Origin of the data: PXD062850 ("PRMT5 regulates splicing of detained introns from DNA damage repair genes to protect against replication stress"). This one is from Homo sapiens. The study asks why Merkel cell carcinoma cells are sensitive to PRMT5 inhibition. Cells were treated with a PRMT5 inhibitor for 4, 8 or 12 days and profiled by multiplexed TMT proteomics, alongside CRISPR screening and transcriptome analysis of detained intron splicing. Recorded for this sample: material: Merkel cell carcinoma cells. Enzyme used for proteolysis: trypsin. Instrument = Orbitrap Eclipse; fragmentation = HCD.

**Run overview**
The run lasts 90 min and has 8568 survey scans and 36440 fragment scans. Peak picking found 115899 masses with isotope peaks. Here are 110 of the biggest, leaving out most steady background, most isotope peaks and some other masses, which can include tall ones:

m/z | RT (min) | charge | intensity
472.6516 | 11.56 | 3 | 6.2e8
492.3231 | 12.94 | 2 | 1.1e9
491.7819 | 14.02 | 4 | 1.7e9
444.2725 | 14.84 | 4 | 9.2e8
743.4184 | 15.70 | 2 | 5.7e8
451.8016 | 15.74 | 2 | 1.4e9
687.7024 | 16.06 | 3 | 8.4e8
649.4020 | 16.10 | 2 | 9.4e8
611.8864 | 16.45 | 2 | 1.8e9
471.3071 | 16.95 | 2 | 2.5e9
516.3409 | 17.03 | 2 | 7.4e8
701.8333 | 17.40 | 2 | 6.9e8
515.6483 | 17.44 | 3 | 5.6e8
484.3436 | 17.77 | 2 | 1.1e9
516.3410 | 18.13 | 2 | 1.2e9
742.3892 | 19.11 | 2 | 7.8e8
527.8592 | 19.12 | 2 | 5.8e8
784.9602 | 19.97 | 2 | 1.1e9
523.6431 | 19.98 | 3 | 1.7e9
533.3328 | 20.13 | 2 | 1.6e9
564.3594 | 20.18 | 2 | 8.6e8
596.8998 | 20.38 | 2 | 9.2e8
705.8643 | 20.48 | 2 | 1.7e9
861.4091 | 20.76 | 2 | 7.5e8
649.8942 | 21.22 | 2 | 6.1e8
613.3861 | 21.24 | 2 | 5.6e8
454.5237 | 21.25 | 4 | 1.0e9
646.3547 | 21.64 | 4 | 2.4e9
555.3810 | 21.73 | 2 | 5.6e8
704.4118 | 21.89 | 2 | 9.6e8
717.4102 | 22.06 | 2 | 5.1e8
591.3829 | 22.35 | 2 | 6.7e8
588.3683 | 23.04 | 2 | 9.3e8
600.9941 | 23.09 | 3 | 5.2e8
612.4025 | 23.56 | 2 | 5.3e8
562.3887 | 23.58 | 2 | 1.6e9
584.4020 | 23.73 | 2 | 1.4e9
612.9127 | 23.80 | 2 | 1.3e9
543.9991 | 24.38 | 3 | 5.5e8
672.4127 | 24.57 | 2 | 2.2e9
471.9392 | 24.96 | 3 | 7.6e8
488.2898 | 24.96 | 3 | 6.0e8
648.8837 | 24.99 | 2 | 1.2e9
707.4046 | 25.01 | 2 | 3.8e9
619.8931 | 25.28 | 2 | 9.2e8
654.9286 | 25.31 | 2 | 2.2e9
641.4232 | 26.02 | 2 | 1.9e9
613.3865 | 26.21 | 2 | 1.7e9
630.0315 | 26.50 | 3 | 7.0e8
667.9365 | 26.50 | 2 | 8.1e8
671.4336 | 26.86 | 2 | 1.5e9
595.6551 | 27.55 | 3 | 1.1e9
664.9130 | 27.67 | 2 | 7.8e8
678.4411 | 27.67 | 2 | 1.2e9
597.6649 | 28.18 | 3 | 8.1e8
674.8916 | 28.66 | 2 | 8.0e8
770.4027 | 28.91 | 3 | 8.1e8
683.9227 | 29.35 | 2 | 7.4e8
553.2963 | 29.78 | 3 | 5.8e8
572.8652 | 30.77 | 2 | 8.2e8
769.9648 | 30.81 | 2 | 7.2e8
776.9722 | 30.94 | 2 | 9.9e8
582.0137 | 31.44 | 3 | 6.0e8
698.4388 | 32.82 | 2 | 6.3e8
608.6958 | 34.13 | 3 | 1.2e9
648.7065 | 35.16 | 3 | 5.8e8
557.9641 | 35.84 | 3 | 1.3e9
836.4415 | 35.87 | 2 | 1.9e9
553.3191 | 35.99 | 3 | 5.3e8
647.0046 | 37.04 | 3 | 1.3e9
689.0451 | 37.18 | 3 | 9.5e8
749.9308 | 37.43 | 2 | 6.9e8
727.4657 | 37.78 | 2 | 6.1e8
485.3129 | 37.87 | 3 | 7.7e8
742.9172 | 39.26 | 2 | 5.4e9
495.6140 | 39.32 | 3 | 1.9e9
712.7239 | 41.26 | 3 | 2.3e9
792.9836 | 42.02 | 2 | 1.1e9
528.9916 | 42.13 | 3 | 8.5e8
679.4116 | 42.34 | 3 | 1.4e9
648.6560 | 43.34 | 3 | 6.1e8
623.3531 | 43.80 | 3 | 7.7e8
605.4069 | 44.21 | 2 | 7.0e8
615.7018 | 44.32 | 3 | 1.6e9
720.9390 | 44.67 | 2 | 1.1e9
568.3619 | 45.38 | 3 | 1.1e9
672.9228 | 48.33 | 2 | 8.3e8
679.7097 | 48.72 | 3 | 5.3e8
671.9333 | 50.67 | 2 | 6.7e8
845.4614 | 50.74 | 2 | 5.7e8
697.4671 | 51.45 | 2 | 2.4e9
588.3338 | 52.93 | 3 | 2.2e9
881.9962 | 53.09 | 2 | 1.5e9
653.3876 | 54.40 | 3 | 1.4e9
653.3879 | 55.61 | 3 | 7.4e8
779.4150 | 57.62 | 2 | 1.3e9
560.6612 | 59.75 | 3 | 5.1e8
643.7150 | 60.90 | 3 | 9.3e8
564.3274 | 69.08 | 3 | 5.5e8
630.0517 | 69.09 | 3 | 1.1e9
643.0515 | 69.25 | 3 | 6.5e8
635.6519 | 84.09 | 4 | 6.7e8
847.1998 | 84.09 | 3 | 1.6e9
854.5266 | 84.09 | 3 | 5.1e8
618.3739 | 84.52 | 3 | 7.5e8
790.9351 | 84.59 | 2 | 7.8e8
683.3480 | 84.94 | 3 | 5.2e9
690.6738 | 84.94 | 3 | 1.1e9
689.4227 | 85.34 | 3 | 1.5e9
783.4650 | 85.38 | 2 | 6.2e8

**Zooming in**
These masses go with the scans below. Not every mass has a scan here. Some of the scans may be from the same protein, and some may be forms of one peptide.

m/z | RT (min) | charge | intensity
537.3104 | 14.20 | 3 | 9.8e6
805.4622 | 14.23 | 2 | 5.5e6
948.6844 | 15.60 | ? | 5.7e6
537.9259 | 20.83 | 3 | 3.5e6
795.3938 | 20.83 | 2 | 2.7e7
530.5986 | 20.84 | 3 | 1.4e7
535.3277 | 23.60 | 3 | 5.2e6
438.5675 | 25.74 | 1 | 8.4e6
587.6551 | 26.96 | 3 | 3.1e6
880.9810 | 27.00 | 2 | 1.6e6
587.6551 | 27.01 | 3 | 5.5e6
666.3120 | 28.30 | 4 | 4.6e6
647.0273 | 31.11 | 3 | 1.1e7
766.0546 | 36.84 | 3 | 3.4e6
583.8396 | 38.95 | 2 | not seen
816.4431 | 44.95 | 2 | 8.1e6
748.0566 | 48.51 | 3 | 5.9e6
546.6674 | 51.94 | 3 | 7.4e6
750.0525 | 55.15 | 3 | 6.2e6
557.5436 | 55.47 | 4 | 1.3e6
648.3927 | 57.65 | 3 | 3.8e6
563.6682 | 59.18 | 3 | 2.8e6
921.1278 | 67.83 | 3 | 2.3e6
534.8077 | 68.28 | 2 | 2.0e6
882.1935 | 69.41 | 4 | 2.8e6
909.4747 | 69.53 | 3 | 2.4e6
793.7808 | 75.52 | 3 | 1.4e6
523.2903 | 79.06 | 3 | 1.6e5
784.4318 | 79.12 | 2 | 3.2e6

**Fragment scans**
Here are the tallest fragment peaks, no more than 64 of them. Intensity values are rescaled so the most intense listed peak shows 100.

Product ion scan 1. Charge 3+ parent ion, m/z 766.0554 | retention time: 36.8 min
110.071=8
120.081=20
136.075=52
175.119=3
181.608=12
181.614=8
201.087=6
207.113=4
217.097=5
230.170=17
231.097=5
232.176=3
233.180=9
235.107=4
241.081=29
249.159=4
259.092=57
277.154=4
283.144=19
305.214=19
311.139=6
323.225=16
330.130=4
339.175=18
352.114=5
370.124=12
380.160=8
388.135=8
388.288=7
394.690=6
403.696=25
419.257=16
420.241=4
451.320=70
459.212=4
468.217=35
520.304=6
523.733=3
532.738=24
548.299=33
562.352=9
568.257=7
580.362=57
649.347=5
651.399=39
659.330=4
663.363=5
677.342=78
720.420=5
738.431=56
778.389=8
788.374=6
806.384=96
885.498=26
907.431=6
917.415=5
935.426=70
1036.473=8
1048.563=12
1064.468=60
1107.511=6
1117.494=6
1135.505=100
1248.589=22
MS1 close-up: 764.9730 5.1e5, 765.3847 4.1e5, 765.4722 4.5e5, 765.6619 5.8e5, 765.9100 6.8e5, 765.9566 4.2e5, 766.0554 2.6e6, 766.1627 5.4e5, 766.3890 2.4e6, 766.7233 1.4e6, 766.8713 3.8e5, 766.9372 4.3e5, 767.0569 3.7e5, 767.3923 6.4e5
Peaks accounted for:
120.081  imm. F
136.075  imm. Y
201.087  EA internal
207.113  FS-CO internal
217.097  FS-H2O internal
231.097  EE-CO internal
235.107  FS internal
241.081  EE-H2O internal
249.159  IY-CO internal
259.092  EE internal
277.154  IY internal
283.144  YF-CO internal
305.214  whole tag
311.139  YF internal
330.130  EEA internal
370.124  EEE-H2O internal
388.135  EEE internal
419.257  b1
451.320  y1
520.304  a2
548.299  b2
562.352  y2-H2O
580.362  y2
649.347  a3
651.399  y3
659.330  b3-H2O
677.342  b3
720.420  y4-H2O
738.431  y4
778.389  a4
788.374  b4-H2O
806.384  b4
885.498  y5
907.431  a5
917.415  b5-H2O
935.426  b5
1036.473  a6
1048.563  y6
1064.468  b6
1107.511  a7
1117.494  b7-H2O
1135.505  b7
1248.589  b8
Top candidate: (+304.21)-NEEEEEAIYFSAEK(+304.21) 99%

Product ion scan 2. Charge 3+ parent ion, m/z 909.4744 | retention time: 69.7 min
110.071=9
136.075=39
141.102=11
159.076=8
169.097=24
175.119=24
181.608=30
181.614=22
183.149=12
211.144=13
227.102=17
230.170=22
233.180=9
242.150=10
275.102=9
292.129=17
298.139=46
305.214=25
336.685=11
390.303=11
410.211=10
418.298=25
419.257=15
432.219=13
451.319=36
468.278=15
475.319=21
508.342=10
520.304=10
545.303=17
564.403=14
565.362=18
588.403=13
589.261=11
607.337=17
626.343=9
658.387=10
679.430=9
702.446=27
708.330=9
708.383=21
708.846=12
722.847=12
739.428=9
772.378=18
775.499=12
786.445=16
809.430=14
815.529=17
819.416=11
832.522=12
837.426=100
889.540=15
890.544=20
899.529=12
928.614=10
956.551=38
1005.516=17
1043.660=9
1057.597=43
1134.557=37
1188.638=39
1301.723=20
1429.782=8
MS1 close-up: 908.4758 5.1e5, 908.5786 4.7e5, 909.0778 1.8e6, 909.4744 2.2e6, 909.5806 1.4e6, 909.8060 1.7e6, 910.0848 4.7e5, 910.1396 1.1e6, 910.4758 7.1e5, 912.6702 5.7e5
Peaks accounted for:
136.075  imm. Y
141.102  PA-CO internal
159.076  TG internal
169.097  PA internal
175.119  y1
227.102  EP internal
242.150  QL internal
292.129  YQ internal
298.139  EPA internal
305.214  whole tag
419.257  b1
432.219  y3
520.304  b2
545.303  y4
589.261  PAEYQ internal
607.337  b3
658.387  y5
708.383  b4
786.445  y6
809.430  a5
819.416  b5-H2O
837.426  b5
899.529  y7
956.551  y8
1005.516  b7
1057.597  y9
1134.557  b8
1188.638  y10
1301.723  y11
1429.782  y12
Top candidate: (+304.21)-NTSTEPAEYQLMTGLQILQER 99%

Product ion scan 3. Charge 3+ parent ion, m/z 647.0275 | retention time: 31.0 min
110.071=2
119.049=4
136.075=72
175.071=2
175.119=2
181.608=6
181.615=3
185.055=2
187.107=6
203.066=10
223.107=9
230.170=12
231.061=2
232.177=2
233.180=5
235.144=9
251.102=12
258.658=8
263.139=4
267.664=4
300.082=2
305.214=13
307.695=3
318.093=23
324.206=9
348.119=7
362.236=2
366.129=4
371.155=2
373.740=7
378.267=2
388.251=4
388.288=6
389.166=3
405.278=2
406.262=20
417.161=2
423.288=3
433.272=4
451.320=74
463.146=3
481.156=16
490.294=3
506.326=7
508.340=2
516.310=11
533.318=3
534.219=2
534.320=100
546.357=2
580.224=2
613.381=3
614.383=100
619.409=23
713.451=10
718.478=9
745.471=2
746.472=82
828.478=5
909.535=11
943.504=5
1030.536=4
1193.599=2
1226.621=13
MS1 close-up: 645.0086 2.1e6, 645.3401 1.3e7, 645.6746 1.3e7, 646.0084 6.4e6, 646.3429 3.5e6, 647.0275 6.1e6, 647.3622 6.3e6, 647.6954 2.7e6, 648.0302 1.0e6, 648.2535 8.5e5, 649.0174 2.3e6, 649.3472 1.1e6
Peaks accounted for:
136.075  imm. Y
175.071  SD-CO internal
185.055  SD-H2O internal
203.066  SD internal
223.107  YS-CO internal
231.061  DD internal
235.144  VY-CO internal
251.102  YS internal
263.139  VY internal
300.082  SDD-H2O internal
305.214  whole tag
307.695  y2(2+)
318.093  SDD internal
348.119  YSD-H2O internal
366.129  YSD internal
378.267  a1
406.262  b1
417.161  SDDV internal
451.320  y1
481.156  YSDD internal
506.326  a2
516.310  b2-H2O
534.320  b2
614.383  y2
619.409  a3
713.451  y3
718.478  a4
746.472  b4
828.478  y4
909.535  b5
943.504  y5
1030.536  y6
1193.599  y7
1226.621  b8
Top candidate: (+304.21)-TQIVYSDDVYK(+304.21) 99%

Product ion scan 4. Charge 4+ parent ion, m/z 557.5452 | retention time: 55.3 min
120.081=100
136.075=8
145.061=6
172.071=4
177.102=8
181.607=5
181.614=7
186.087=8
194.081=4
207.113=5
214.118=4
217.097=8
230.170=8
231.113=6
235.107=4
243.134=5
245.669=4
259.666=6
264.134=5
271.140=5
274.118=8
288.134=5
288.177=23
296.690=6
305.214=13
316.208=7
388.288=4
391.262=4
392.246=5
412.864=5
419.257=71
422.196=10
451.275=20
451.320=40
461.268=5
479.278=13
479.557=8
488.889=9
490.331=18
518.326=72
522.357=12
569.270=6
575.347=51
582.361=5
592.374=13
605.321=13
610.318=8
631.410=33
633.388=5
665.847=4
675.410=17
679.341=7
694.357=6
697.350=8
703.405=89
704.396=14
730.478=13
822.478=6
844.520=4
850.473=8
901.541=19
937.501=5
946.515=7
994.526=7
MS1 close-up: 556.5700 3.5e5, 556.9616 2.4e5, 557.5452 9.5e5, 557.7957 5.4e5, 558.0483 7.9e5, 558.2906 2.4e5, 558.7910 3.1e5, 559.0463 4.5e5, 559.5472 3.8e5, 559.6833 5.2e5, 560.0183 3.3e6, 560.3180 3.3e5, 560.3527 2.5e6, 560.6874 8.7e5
Peaks accounted for:
120.081  imm. F
136.075  imm. Y
305.214  whole tag
391.262  a1
419.257  b1
451.320  y1
582.361  y2
605.321  b3
704.396  b4
946.515  b6
Top candidate: (+304.21)-NEGVIEFVSYSDMK(+304.21) selected as M+1 55%; else something else 45%

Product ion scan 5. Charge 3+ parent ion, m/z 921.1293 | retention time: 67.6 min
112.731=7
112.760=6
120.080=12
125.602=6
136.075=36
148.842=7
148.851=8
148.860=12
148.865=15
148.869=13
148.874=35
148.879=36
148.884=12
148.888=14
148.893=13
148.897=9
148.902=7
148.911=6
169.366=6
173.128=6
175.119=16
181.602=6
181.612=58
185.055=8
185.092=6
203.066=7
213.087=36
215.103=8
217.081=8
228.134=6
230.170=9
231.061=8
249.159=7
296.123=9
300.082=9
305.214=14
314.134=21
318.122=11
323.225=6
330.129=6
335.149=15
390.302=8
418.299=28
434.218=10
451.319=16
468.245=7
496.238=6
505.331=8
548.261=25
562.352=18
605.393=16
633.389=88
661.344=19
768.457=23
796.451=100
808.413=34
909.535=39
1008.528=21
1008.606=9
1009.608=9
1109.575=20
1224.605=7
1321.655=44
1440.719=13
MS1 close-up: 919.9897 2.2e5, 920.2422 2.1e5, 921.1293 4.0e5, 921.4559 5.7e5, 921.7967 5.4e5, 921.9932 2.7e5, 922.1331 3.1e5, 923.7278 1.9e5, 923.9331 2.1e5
Peaks accounted for:
120.080  imm. F
136.075  imm. Y
175.119  y1
185.055  DS-H2O internal
185.092  DP-CO internal
203.066  DS internal
213.087  DP internal
215.103  VD internal
217.081  DT internal
228.134  IN internal
231.061  DD internal
296.123  PDT-H2O internal
305.214  whole tag
314.134  PDT internal
318.122  y2-NH3
330.129  VDD internal
335.149  y2
390.302  a1
418.299  b1
434.218  y3
505.331  b2
548.261  y4
562.352  b3
605.393  a4
633.389  b4
661.344  y5
768.457  a5
796.451  b5
808.413  y6
909.535  b6
1008.528  y8
1008.606  b7
1009.608  b7 13C
1109.575  y9
1224.605  y10
1321.655  y11
1440.719  b11
Top candidate: (+304.21)-LSGAYLVDDSDPDTSLFINVC(+57.02)R 99%

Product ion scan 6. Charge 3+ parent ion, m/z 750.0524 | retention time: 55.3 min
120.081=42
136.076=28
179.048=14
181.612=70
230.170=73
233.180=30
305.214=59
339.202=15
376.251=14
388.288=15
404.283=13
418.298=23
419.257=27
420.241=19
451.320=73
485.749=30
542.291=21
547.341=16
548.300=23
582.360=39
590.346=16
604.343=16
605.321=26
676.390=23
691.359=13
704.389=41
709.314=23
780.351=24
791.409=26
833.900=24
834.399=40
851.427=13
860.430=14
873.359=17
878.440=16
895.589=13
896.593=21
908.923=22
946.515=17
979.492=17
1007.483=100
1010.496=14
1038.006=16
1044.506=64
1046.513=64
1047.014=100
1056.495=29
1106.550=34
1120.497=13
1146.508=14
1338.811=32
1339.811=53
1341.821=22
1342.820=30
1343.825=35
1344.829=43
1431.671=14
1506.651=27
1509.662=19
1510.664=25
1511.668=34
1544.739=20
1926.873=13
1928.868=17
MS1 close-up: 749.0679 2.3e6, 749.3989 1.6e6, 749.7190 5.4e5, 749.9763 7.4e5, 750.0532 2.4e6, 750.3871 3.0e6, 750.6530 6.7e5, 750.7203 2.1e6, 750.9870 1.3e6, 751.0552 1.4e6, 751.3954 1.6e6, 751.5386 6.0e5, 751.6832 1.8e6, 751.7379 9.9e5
Peaks accounted for:
120.081  imm. F
136.076  imm. Y
305.214  whole tag
419.257  b1
451.320  y1
548.300  b2
582.360  y2
605.321  b3
676.390  a4
704.389  b4
946.515  b6
1056.495  y6
1431.671  y9
Top candidate: (+304.21)-NEGVIEFVSYSDMK(+304.21) and a sodium ion in place of a proton (+21.982 Da), position not fixed by the fragments 90%

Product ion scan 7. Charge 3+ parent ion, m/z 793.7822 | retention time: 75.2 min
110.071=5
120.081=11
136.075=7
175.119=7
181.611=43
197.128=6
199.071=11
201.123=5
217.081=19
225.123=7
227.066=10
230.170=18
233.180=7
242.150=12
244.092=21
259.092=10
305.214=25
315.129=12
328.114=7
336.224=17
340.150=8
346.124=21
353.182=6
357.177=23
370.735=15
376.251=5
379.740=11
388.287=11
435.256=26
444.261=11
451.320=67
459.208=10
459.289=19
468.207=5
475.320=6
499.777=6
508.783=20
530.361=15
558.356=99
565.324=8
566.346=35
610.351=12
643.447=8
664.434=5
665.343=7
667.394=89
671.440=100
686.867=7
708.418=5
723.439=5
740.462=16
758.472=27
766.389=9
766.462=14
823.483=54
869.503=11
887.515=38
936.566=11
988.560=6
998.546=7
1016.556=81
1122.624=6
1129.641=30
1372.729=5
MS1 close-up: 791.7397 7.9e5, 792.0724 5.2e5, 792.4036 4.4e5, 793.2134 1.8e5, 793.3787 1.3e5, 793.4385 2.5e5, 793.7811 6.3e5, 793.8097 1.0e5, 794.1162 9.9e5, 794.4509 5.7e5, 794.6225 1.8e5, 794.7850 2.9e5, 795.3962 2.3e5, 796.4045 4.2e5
Peaks accounted for:
199.071  SE-H2O internal
201.123  IS internal
217.081  SE internal
242.150  LQ internal
244.092  QD internal
259.092  EE internal
305.214  whole tag
315.129  QDA internal
328.114  SEE-H2O internal
346.124  SEE internal
357.177  LQD internal
451.320  y1
459.208  ISEE internal
459.289  b2
530.361  a3
558.356  b3
566.346  y2
643.447  a4
667.394  y3
671.440  b4
740.462  b5-H2O
758.472  b5
766.462  y4
823.483  y5
869.503  b6-H2O
887.515  b6
936.566  y6
988.560  a7
998.546  b7-H2O
1016.556  b7
1122.624  y8
1129.641  b8
1372.729  b10
Top candidate: (+304.21)-PGVISEELQDALGVTDK(+304.21) 99%

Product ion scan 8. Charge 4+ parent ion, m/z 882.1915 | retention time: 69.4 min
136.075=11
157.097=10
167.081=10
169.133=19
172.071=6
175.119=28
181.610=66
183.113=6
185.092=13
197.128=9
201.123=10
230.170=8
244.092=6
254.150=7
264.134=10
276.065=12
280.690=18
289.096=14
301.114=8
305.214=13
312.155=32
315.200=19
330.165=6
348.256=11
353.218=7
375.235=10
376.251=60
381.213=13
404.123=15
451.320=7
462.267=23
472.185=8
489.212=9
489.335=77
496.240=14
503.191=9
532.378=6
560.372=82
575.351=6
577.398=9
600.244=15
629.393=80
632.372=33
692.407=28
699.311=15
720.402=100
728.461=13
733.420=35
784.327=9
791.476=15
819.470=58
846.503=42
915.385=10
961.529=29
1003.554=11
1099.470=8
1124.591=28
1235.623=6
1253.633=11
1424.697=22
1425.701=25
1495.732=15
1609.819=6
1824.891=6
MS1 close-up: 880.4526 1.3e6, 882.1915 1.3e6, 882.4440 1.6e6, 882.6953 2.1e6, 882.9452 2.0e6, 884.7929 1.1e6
Peaks accounted for:
136.075  imm. Y
157.097  PS-CO internal
167.081  PS-H2O internal
169.133  VP-CO internal
172.071  GN internal
175.119  y1
183.113  VT-H2O internal
185.092  PS internal
197.128  VP internal
201.123  VT internal
244.092  NE internal
276.065  DC(+57.02) internal
289.096  C(+57.02)Q internal
301.114  GNE internal
305.214  whole tag
312.155  PVD internal
330.165  TDL internal
348.256  a1
375.235  y3
376.251  b1
381.213  VPSP internal
404.123  DC(+57.02)Q internal
462.267  y4
472.185  PVDC(+57.02) internal
489.212  C(+57.02)QVT internal
489.335  b2
496.240  PSPVD internal
503.191  VDC(+57.02)Q internal
532.378  a3
560.372  b3
575.351  y5
600.244  PVDC(+57.02)Q internal
632.372  y6
692.407  a4
699.311  PVDC(+57.02)QV internal
720.402  b4
733.420  y7
791.476  a5
819.470  b5
846.503  y8
961.529  y9
1003.554  b7
1124.591  y10
1235.623  y11-H2O
1253.633  y11
1424.697  y13
1425.701  y13 13C
1495.732  y14
1824.891  y17
Top candidate: (+304.21)-ALAC(+57.02)VPSPVDC(+57.02)QVTDLAGNEYDLTGLSTVR 99%

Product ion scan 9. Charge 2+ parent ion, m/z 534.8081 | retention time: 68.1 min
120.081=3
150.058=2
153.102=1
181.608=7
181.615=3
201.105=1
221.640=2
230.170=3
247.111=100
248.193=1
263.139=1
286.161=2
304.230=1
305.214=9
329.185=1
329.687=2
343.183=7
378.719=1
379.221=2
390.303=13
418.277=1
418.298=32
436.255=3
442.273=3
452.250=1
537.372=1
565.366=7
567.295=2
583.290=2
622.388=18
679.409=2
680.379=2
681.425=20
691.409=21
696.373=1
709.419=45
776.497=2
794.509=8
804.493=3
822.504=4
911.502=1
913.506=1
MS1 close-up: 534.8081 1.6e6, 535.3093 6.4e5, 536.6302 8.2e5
Peaks accounted for:
120.081  imm. F
150.058  y1
247.111  y2
305.214  whole tag
390.303  a1
418.298  b1
537.372  a2
565.366  b2
622.388  b3
681.425  a4
691.409  b4-H2O
709.419  b4
794.509  a5
804.493  b5-H2O
822.504  b5
Top candidate: (+304.21)-IFGSIPM 99%

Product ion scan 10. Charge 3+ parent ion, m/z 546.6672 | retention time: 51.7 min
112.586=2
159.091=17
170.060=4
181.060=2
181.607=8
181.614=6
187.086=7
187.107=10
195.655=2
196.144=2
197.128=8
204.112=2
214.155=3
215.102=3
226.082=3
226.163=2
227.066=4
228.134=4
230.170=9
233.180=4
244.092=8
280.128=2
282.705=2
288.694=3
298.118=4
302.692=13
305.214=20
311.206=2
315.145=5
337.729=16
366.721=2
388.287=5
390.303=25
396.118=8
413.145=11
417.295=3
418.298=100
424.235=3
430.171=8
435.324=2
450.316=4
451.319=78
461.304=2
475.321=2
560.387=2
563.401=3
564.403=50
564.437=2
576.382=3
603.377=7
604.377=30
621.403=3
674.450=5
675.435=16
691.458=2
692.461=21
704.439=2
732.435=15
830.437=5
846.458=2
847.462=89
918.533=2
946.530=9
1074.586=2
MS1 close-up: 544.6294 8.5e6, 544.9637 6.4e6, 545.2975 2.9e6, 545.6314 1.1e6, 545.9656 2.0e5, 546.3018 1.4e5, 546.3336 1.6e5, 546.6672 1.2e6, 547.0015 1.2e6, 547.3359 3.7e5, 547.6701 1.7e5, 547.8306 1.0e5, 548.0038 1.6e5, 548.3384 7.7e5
Peaks accounted for:
159.091  imm. W
187.107  DV-CO internal
215.102  DV internal
226.163  y1(2+)
228.134  VQ internal
244.092  QD internal
282.705  y2(2+)
305.214  whole tag
315.145  WQ internal
390.303  a1
418.298  b1
430.171  WQD internal
451.319  y1
564.403  y2
576.382  a2
604.377  b2
674.450  y3-H2O
675.435  y3-NH3
692.461  y3
704.439  a3
732.435  b3
830.437  b4-NH3
847.462  b4
918.533  a5
946.530  b5
1074.586  b6
Top candidate: (+304.21)-IWQDVQLK(+304.21) 99%

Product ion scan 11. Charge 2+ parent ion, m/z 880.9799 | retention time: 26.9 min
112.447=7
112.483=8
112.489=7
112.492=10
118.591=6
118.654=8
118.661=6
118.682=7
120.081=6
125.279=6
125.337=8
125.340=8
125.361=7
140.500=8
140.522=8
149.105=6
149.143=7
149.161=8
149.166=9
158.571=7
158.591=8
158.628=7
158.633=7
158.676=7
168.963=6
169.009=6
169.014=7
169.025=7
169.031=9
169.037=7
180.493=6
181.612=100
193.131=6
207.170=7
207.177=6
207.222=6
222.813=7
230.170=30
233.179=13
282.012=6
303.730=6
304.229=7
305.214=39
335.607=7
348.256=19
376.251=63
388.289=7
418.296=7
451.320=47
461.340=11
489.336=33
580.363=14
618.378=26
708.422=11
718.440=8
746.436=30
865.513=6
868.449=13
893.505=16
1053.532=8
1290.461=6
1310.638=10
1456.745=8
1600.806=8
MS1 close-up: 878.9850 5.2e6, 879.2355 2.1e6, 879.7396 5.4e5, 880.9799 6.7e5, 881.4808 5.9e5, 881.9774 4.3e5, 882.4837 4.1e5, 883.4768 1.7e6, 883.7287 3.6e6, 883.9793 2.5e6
Peaks accounted for:
120.081  imm. F
305.214  whole tag
348.256  a1
376.251  b1
451.320  y1
461.340  a2
489.336  b2
580.363  y2
618.378  b3
708.422  y3
718.440  a4
746.436  b4
865.513  a5
868.449  y4
893.505  b5
1053.532  b6
1310.638  b8
Top candidate: (+304.21)-AIEQFC(+57.02)QEK(+304.21) 99%

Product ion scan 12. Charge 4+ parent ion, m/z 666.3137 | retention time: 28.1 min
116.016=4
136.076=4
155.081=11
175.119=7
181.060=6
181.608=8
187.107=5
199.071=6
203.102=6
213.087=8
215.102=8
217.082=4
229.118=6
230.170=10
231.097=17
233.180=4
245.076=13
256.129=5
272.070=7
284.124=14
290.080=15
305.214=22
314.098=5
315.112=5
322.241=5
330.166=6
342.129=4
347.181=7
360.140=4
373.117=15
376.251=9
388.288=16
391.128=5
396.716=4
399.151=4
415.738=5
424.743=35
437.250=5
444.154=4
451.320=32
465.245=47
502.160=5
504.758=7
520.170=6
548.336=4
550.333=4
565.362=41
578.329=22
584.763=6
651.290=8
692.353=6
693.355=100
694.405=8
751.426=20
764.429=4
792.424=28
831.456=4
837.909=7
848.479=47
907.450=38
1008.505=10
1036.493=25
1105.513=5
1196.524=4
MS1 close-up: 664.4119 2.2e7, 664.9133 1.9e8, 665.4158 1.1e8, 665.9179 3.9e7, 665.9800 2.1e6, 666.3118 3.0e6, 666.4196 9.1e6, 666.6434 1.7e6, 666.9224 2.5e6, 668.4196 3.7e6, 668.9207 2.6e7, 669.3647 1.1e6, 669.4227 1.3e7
Peaks accounted for:
155.081  PG internal
187.107  DV-CO internal
203.102  ET-CO internal
213.087  ET-H2O internal
215.102  DV internal
217.082  DE-CO internal
229.118  LD internal
231.097  ET internal
245.076  DE internal
272.070  EC(+57.02)-H2O internal
284.124  PGE internal
290.080  EC(+57.02) internal
305.214  whole tag
315.112  C(+57.02)PG internal
330.166  TEV internal
342.129  ETE-H2O internal
360.140  ETE internal
373.117  C(+57.02)ET-H2O internal
391.128  C(+57.02)ET internal
415.738  y5-H2O(2+)
424.743  y5(2+)
437.250  a1
444.154  C(+57.02)PGE internal
451.320  y1
465.245  b1
504.758  y6(2+)
520.170  EC(+57.02)ET internal
548.336  y2-NH3
550.333  a2
565.362  y2
578.329  b2
693.355  b3
694.405  y3
751.426  y4
764.429  a4
792.424  b4
831.456  y5-NH3
848.479  y5
907.450  b5
1008.505  y6
1036.493  b6
1196.524  b7
Top candidate: (+304.21)-C(+57.02)LDVDEC(+57.02)ETEVC(+57.02)PGENK(+304.21) 99%

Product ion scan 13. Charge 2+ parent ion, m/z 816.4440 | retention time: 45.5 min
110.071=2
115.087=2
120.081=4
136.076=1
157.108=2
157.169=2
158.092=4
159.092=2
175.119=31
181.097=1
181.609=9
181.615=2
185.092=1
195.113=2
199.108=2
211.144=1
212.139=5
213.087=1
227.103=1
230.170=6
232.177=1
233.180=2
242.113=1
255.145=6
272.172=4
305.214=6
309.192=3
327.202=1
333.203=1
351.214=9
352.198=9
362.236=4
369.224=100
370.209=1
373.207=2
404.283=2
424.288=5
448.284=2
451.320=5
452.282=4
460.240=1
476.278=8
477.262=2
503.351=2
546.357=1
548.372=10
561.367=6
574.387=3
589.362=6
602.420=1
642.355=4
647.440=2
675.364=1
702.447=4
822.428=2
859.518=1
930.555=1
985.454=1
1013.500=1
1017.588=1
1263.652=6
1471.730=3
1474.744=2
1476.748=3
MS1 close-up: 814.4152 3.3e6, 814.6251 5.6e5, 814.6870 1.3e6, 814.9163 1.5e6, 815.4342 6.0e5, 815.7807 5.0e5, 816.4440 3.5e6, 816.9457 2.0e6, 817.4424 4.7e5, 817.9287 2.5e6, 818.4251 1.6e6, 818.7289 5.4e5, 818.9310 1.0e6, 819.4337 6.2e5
Peaks accounted for:
157.108  y1-H2O
158.092  y1-NH3
175.119  y1
185.092  DP-CO internal
195.113  PP internal
213.087  DP internal
255.145  y2-NH3
272.172  y2
305.214  whole tag
351.214  y3-H2O
352.198  y3-NH3
362.236  b1
369.224  y3
448.284  a2
476.278  b2
561.367  a3
589.362  b3
702.447  b4
930.555  b6
1017.588  b7
1263.652  b9
Top candidate: (+304.21)-GNIIDLSMDPPR 99%

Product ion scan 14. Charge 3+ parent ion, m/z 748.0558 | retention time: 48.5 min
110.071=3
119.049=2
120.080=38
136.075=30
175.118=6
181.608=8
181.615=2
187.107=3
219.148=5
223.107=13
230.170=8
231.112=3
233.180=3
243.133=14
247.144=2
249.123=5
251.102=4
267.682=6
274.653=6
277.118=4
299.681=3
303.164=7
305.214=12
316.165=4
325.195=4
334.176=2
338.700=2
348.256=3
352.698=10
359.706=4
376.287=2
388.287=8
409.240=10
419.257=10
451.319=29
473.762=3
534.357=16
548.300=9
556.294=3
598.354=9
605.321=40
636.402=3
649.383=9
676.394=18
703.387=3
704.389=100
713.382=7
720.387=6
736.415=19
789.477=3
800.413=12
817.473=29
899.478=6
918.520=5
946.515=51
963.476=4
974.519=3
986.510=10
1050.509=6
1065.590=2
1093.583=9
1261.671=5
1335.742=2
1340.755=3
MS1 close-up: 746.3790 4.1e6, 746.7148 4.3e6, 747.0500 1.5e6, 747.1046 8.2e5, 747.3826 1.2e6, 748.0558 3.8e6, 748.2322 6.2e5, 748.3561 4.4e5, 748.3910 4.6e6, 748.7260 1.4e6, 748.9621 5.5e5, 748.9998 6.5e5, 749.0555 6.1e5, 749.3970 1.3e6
Against scan 6, the neutral mass is about 5.99 Da lighter. The peaks in common include scan 6's b1, b2, b3, b4, b6 and y1. Shifted by that mass: scan 6's y6 to 1050.509.
Peaks accounted for:
120.080  imm. F
136.075  imm. Y
187.107  VS internal
219.148  FV-CO internal
223.107  SY-CO internal
243.133  IE internal
247.144  FV internal
249.123  EF-CO internal
251.102  SY internal
267.682  y2-CH4SO(2+)
277.118  EF internal
299.681  y2(2+)
305.214  whole tag
316.165  FVS-H2O internal
334.176  FVS internal
419.257  b1
451.319  y1
534.357  y2-CH4SO
548.300  b2
598.354  y2
605.321  b3
649.383  y3-CH4SO
676.394  a4
704.389  b4
713.382  y3
736.415  y4-CH4SO
789.477  a5
800.413  y4
817.473  b5
899.478  y5-CH4SO
918.520  a6
946.515  b6
963.476  y5
986.510  y6-CH4SO
1050.509  y6
1065.590  a7
1093.583  b7
1261.671  b9-H2O
Top candidate: (+304.21)-NEGVIEFVSYSDM(+15.99)K(+304.21) 99%

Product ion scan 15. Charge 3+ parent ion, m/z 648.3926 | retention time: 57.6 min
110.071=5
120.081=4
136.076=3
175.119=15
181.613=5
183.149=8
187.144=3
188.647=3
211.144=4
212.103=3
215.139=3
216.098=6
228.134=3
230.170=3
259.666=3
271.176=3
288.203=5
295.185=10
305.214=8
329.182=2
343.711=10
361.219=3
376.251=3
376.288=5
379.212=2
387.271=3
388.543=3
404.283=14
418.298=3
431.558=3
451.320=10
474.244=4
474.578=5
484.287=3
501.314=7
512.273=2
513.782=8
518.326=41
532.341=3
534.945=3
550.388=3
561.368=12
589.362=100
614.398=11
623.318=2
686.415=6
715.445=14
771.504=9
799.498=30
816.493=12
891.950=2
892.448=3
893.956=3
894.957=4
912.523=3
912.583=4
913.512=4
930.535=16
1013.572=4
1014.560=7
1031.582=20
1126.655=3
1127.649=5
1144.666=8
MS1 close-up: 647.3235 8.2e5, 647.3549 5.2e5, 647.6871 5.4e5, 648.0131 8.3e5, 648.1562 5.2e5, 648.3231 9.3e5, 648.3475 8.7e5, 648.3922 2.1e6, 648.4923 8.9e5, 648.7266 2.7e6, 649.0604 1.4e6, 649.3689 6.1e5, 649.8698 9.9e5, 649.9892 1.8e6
Peaks accounted for:
175.119  y1
183.149  PI-CO internal
187.144  LT-CO internal
211.144  PI internal
215.139  LT internal
216.098  TN internal
228.134  LN internal
271.176  y2-NH3
288.203  y2
305.214  whole tag
329.182  LTN internal
376.288  a1
387.271  y3
404.283  b1
484.287  y4-NH3
501.314  y4
518.326  b2
561.368  a3
589.362  b3
614.398  y5
686.415  b4
715.445  y6
771.504  a5
799.498  b5
816.493  y7
912.523  y8-H2O
912.583  b6
913.512  y8-NH3
930.535  y8
1013.572  y9-H2O
1014.560  y9-NH3
1031.582  y9
1126.655  y10-H2O
1127.649  y10-NH3
1144.666  y10
Top candidate: (+304.21)-VNAPILTNTTLNVIR 99%

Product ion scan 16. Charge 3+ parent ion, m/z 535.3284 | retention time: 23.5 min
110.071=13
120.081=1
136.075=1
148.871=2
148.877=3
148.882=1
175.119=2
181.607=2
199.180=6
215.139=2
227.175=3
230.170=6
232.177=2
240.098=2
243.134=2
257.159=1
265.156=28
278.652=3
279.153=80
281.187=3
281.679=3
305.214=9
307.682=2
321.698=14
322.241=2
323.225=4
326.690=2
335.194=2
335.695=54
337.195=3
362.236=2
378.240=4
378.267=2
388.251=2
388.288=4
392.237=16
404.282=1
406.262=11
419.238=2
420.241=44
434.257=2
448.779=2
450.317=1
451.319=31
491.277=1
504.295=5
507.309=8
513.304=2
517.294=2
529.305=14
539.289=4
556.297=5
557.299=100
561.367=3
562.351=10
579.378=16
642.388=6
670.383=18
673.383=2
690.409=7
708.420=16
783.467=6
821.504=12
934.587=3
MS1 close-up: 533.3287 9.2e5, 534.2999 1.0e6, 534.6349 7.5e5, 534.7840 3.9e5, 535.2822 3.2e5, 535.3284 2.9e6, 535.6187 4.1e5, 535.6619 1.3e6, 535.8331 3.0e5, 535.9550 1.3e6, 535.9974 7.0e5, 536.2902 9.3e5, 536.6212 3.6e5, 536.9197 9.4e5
Peaks accounted for:
110.071  imm. H
199.180  LL-CO internal
215.139  LE-CO internal
227.175  LL internal
243.134  LE internal
279.153  b2(2+)
281.679  y2-NH3(2+)
305.214  whole tag
326.690  b3-H2O(2+)
335.695  b3(2+)
392.237  b4(2+)
420.241  b1
448.779  b5(2+)
451.319  y1
504.295  b6-H2O(2+)
513.304  b6(2+)
529.305  a2
539.289  b2-H2O
557.299  b2
561.367  y2-H2O
562.351  y2-NH3
579.378  y2
642.388  a3
670.383  b3
690.409  y3-H2O
708.420  y3
783.467  b4
821.504  y4
934.587  y5
Top candidate: (+304.21)-DHLLLEQK(+304.21) 99%

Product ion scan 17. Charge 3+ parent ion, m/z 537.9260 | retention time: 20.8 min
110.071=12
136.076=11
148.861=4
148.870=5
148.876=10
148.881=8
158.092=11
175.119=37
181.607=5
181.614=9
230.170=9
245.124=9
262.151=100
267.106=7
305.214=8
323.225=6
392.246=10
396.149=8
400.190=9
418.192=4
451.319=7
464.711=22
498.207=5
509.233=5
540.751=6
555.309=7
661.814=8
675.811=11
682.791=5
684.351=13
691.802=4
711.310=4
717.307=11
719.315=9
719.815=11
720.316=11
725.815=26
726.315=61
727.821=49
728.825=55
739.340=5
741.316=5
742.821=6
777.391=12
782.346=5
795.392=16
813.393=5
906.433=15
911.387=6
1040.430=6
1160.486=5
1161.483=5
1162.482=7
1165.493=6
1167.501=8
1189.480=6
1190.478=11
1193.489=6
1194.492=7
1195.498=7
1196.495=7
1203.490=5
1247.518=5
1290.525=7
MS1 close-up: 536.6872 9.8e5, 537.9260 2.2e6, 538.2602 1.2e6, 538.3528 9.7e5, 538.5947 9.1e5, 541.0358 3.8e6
Peaks accounted for:
136.076  imm. Y
158.092  y1-NH3
175.119  y1
245.124  y2-NH3
262.151  y2
305.214  whole tag
392.246  b1
464.711  y7(2+)
555.309  b2
684.351  b3
777.391  y6
911.387  y7-NH3
1040.430  y8-NH3
1203.490  y9-NH3
Top candidate: (+304.21)-SYEEC(+57.02)IIESR, carrying a sodium ion in place of a proton (+21.982 Da) at an undetermined site 90%

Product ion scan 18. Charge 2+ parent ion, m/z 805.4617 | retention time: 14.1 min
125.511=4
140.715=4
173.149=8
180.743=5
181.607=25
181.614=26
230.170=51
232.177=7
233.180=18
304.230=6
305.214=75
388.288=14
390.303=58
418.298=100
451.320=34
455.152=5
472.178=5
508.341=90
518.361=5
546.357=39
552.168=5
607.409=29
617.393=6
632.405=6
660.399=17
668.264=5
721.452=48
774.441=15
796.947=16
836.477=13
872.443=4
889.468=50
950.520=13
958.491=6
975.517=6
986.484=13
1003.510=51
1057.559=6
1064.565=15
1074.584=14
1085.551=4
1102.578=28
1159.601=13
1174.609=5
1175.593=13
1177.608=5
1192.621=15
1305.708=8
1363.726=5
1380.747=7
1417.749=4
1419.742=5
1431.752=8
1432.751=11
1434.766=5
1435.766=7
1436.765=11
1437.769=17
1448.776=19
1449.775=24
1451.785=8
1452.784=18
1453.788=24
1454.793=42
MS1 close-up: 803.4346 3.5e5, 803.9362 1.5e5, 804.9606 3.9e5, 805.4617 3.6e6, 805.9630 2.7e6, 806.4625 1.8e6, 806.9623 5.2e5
Peaks accounted for:
305.214  whole tag
390.303  a1
418.298  b1
451.320  y1
472.178  QNND internal
508.341  y2
518.361  a2
546.357  b2
607.409  y3
632.405  a3
660.399  b3
721.452  y4
774.441  b4
796.947  precursor-NH3(2+)
836.477  y5
872.443  b5-NH3
889.468  b5
950.520  y6
975.517  a6
986.484  b6-NH3
1003.510  b6
1064.565  y7
1074.584  a7
1085.551  b7-NH3
1102.578  b7
1159.601  b8
1174.609  y8-H2O
1175.593  y8-NH3
1192.621  y8
Top candidate: (+304.21)-IQNNDNVGK(+304.21) 99%

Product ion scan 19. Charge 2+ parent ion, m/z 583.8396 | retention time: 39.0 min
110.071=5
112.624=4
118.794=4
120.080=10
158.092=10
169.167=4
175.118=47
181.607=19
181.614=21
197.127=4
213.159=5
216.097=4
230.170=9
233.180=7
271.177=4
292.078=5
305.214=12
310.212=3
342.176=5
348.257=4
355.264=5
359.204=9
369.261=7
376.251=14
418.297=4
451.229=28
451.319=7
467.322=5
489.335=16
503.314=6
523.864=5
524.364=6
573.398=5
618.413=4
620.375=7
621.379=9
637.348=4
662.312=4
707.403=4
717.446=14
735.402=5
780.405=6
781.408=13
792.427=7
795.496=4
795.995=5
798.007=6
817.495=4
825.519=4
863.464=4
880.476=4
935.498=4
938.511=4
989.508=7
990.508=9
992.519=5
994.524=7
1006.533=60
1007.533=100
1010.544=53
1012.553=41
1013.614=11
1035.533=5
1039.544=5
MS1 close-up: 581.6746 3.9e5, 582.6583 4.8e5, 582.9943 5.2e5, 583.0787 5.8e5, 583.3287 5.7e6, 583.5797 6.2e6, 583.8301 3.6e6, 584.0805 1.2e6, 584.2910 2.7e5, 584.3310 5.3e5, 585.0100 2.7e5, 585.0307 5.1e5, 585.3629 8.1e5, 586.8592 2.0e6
Peaks accounted for:
158.092  y1-NH3
175.118  y1
271.177  y2-NH3
305.214  whole tag
348.257  a1
369.261  y3-H2O
376.251  b1
489.335  b2
620.375  b3
780.405  b4
Top candidate: (+304.21)-ALMC(+57.02)VLR 90%

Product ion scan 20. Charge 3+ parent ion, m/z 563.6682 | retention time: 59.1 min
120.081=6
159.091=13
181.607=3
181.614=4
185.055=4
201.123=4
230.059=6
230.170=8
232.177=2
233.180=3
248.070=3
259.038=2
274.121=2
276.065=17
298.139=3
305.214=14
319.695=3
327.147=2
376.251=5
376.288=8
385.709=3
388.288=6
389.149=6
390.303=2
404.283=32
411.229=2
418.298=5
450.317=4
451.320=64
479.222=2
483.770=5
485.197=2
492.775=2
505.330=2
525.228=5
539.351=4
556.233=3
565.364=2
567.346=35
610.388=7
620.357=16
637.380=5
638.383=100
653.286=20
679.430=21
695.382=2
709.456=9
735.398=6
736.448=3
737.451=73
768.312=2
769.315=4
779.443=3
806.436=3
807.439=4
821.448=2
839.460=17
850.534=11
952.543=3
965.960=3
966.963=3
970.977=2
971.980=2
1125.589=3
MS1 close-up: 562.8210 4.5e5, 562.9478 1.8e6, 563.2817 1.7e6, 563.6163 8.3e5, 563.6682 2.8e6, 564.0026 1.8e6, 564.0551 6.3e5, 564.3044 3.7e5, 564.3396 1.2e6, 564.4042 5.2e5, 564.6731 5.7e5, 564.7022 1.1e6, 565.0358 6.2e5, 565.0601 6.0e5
Peaks accounted for:
248.070  C(+57.02)D-CO internal
274.121  IC(+57.02) internal
276.065  C(+57.02)D internal
305.214  whole tag
376.288  a1
389.149  IC(+57.02)D internal
404.283  b1
411.229  y4-H2O(2+)
451.320  y1
539.351  a2
567.346  b2
610.388  a3
638.383  b3
679.430  y3
709.456  a4
737.451  b4
821.448  y4-H2O
839.460  y4
850.534  b5
952.543  y5
1125.589  b7
Top candidate: (+304.21)-VYAVIC(+57.02)DLK(+304.21) 99%

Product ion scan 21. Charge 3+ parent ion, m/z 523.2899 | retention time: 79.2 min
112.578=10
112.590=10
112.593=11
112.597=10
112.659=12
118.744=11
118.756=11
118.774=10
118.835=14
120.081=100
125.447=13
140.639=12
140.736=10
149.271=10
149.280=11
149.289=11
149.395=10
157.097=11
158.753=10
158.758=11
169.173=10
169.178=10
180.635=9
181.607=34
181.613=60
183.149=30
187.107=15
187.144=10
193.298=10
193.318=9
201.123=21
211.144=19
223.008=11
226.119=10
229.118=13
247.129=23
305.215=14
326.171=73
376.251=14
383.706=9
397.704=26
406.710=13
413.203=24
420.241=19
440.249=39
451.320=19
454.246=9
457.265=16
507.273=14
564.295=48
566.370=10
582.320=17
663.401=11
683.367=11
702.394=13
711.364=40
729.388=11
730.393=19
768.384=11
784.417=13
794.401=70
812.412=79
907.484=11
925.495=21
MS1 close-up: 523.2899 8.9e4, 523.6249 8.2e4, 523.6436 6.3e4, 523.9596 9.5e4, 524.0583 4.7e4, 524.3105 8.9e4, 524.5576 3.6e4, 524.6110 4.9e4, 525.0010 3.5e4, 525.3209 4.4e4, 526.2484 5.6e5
Peaks accounted for:
120.081  imm. F
229.118  y2-H2O
247.129  y2
305.215  whole tag
326.171  PLD internal
413.203  SPLD internal
420.241  b1
457.265  y4
507.273  b2
564.295  b3
683.367  a4
711.364  b4
784.417  a5
794.401  b5-H2O
812.412  b5
907.484  b6-H2O
925.495  b6
Top candidate: (+304.21)-DSGFTIVSPLDI 99%

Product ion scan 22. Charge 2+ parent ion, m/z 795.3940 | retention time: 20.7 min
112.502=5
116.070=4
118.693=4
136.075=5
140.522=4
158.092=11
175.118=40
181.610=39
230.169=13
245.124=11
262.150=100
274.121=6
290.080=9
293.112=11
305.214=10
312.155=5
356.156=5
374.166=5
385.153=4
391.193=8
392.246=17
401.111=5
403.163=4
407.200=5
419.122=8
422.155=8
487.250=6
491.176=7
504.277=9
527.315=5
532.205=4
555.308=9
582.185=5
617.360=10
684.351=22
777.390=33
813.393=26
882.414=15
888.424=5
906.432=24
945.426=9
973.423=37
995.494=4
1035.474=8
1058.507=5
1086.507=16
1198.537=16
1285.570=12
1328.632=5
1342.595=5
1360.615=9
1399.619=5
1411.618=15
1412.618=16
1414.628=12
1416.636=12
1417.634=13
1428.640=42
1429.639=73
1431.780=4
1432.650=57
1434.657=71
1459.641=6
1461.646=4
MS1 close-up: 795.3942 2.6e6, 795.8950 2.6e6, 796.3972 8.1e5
Relative to scan 17, the neutral mass is about 21.98 Da lighter. Shared peaks include scan 17's b1, b2, b3, y1, y2 and y6.
Peaks accounted for:
136.075  imm. Y
158.092  y1-NH3
175.118  y1
245.124  y2-NH3
262.150  y2
274.121  C(+57.02)I internal
290.080  EC(+57.02) internal
293.112  YE internal
305.214  whole tag
374.166  y3-NH3
385.153  EC(+57.02)I-H2O internal
391.193  y3
392.246  b1
401.111  EEC(+57.02)-H2O internal
403.163  EC(+57.02)I internal
419.122  EEC(+57.02) internal
422.155  YEE internal
487.250  y4-NH3
504.277  y4
527.315  a2
532.205  EEC(+57.02)I internal
555.308  b2
582.185  YEEC(+57.02) internal
617.360  y5
684.351  b3
777.390  y6
813.393  b4
888.424  y7-H2O
906.432  y7
945.426  a5
973.423  b5
1035.474  y8
1058.507  a6
1086.507  b6
1198.537  y9
1328.632  b8
Top candidate: (+304.21)-SYEEC(+57.02)IIESR 99%

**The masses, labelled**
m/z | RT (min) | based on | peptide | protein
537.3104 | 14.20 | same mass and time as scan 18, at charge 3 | (+304.21)-IQNNDNVGK(+304.21) | SRSF4
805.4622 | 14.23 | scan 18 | (+304.21)-IQNNDNVGK(+304.21) | SRSF4
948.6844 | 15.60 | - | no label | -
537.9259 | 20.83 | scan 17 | (+304.21)-SYEEC(+57.02)IIESR + a sodium ion in place of a proton (+21.982 Da) (site open) | IGF2R
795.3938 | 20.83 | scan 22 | (+304.21)-SYEEC(+57.02)IIESR | IGF2R
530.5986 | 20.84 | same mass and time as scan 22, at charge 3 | (+304.21)-SYEEC(+57.02)IIESR | IGF2R
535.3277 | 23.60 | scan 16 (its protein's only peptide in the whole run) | (+304.21)-DHLLLEQK(+304.21) | TSC1 (rests on one peptide)
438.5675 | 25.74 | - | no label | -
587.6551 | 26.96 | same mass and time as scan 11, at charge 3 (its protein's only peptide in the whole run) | (+304.21)-AIEQFC(+57.02)QEK(+304.21) | ADCY9 (rests on one peptide)
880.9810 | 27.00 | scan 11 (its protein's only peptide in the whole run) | (+304.21)-AIEQFC(+57.02)QEK(+304.21) | ADCY9 (rests on one peptide)
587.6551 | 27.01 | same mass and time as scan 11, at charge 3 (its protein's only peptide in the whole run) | (+304.21)-AIEQFC(+57.02)QEK(+304.21) | ADCY9 (rests on one peptide)
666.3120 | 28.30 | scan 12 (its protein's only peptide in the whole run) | (+304.21)-C(+57.02)LDVDEC(+57.02)ETEVC(+57.02)PGENK(+304.21) | CRELD1 (rests on one peptide)
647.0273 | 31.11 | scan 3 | (+304.21)-TQIVYSDDVYK(+304.21) | NELFE
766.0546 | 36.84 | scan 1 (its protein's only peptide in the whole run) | (+304.21)-NEEEEEAIYFSAEK(+304.21) | STIM2 (rests on one peptide)
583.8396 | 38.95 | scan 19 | (+304.21)-ALMC(+57.02)VLR | MTIF3
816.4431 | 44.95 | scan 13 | (+304.21)-GNIIDLSMDPPR | NELFE
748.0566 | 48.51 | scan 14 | (+304.21)-NEGVIEFVSYSDM(+15.99)K(+304.21) | SRSF4
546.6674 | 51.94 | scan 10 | (+304.21)-IWQDVQLK(+304.21) | VPS50
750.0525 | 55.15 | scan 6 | (+304.21)-NEGVIEFVSYSDMK(+304.21) plus a sodium ion in place of a proton (+21.982 Da), site not determined | SRSF4
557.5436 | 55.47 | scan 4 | (+304.21)-NEGVIEFVSYSDMK(+304.21) selected as M+1 (uncertain) | SRSF4, if the peptide is right
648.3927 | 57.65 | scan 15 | (+304.21)-VNAPILTNTTLNVIR | VPS50
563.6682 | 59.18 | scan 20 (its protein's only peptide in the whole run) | (+304.21)-VYAVIC(+57.02)DLK(+304.21) | UBR1 (rests on one peptide)
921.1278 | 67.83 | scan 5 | (+304.21)-LSGAYLVDDSDPDTSLFINVC(+57.02)R | IGF2R
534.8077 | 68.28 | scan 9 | (+304.21)-IFGSIPM | ZCCHC8
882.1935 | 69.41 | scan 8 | (+304.21)-ALAC(+57.02)VPSPVDC(+57.02)QVTDLAGNEYDLTGLSTVR | IGF2R
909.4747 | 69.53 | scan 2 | (+304.21)-NTSTEPAEYQLMTGLQILQER | MTIF3
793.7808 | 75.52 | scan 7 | (+304.21)-PGVISEELQDALGVTDK(+304.21) | ZCCHC8
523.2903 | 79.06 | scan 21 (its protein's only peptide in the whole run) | (+304.21)-DSGFTIVSPLDI | TBC1D5 (rests on one peptide)
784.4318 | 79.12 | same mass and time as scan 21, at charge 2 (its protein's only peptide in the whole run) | (+304.21)-DSGFTIVSPLDI | TBC1D5 (rests on one peptide)

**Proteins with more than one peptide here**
- Scans 2 and 19: 2 peptides of Translation initiation factor IF-3, mitochondrial (MTIF3, Q9H2K0). These scans cover residues 120-140 and 235-241 of its 278 residues.
- Scans 3 and 13: 2 peptides of Negative elongation factor E (NELFE, P18615). These scans cover residues 284-295 and 363-373 of its 380 residues.
- Scans 5, 8, 17 and 22: 3 peptides of Cation-independent mannose-6-phosphate receptor (IGF2R, P11717). These scans cover residues 192-213, 1074-1103 and 1913-1922 of its 2491 residues.
- Scans 6, 14 and 18: 2 peptides of Serine/arginine-rich splicing factor 4 (SRSF4, Q08170). These scans cover residues 141-154 and 277-285 of its 494 residues. Scan 4 may belong here too.
- Scans 7 and 9: 2 peptides of Zinc finger CCHC domain-containing protein 8 (ZCCHC8, Q6NZY4). These scans cover residues 288-304 and 384-390 of its 707 residues.
- Scans 10 and 15: 2 peptides of Syndetin (VPS50, Q96JG6). These scans cover residues 387-394 and 602-616 of its 964 residues.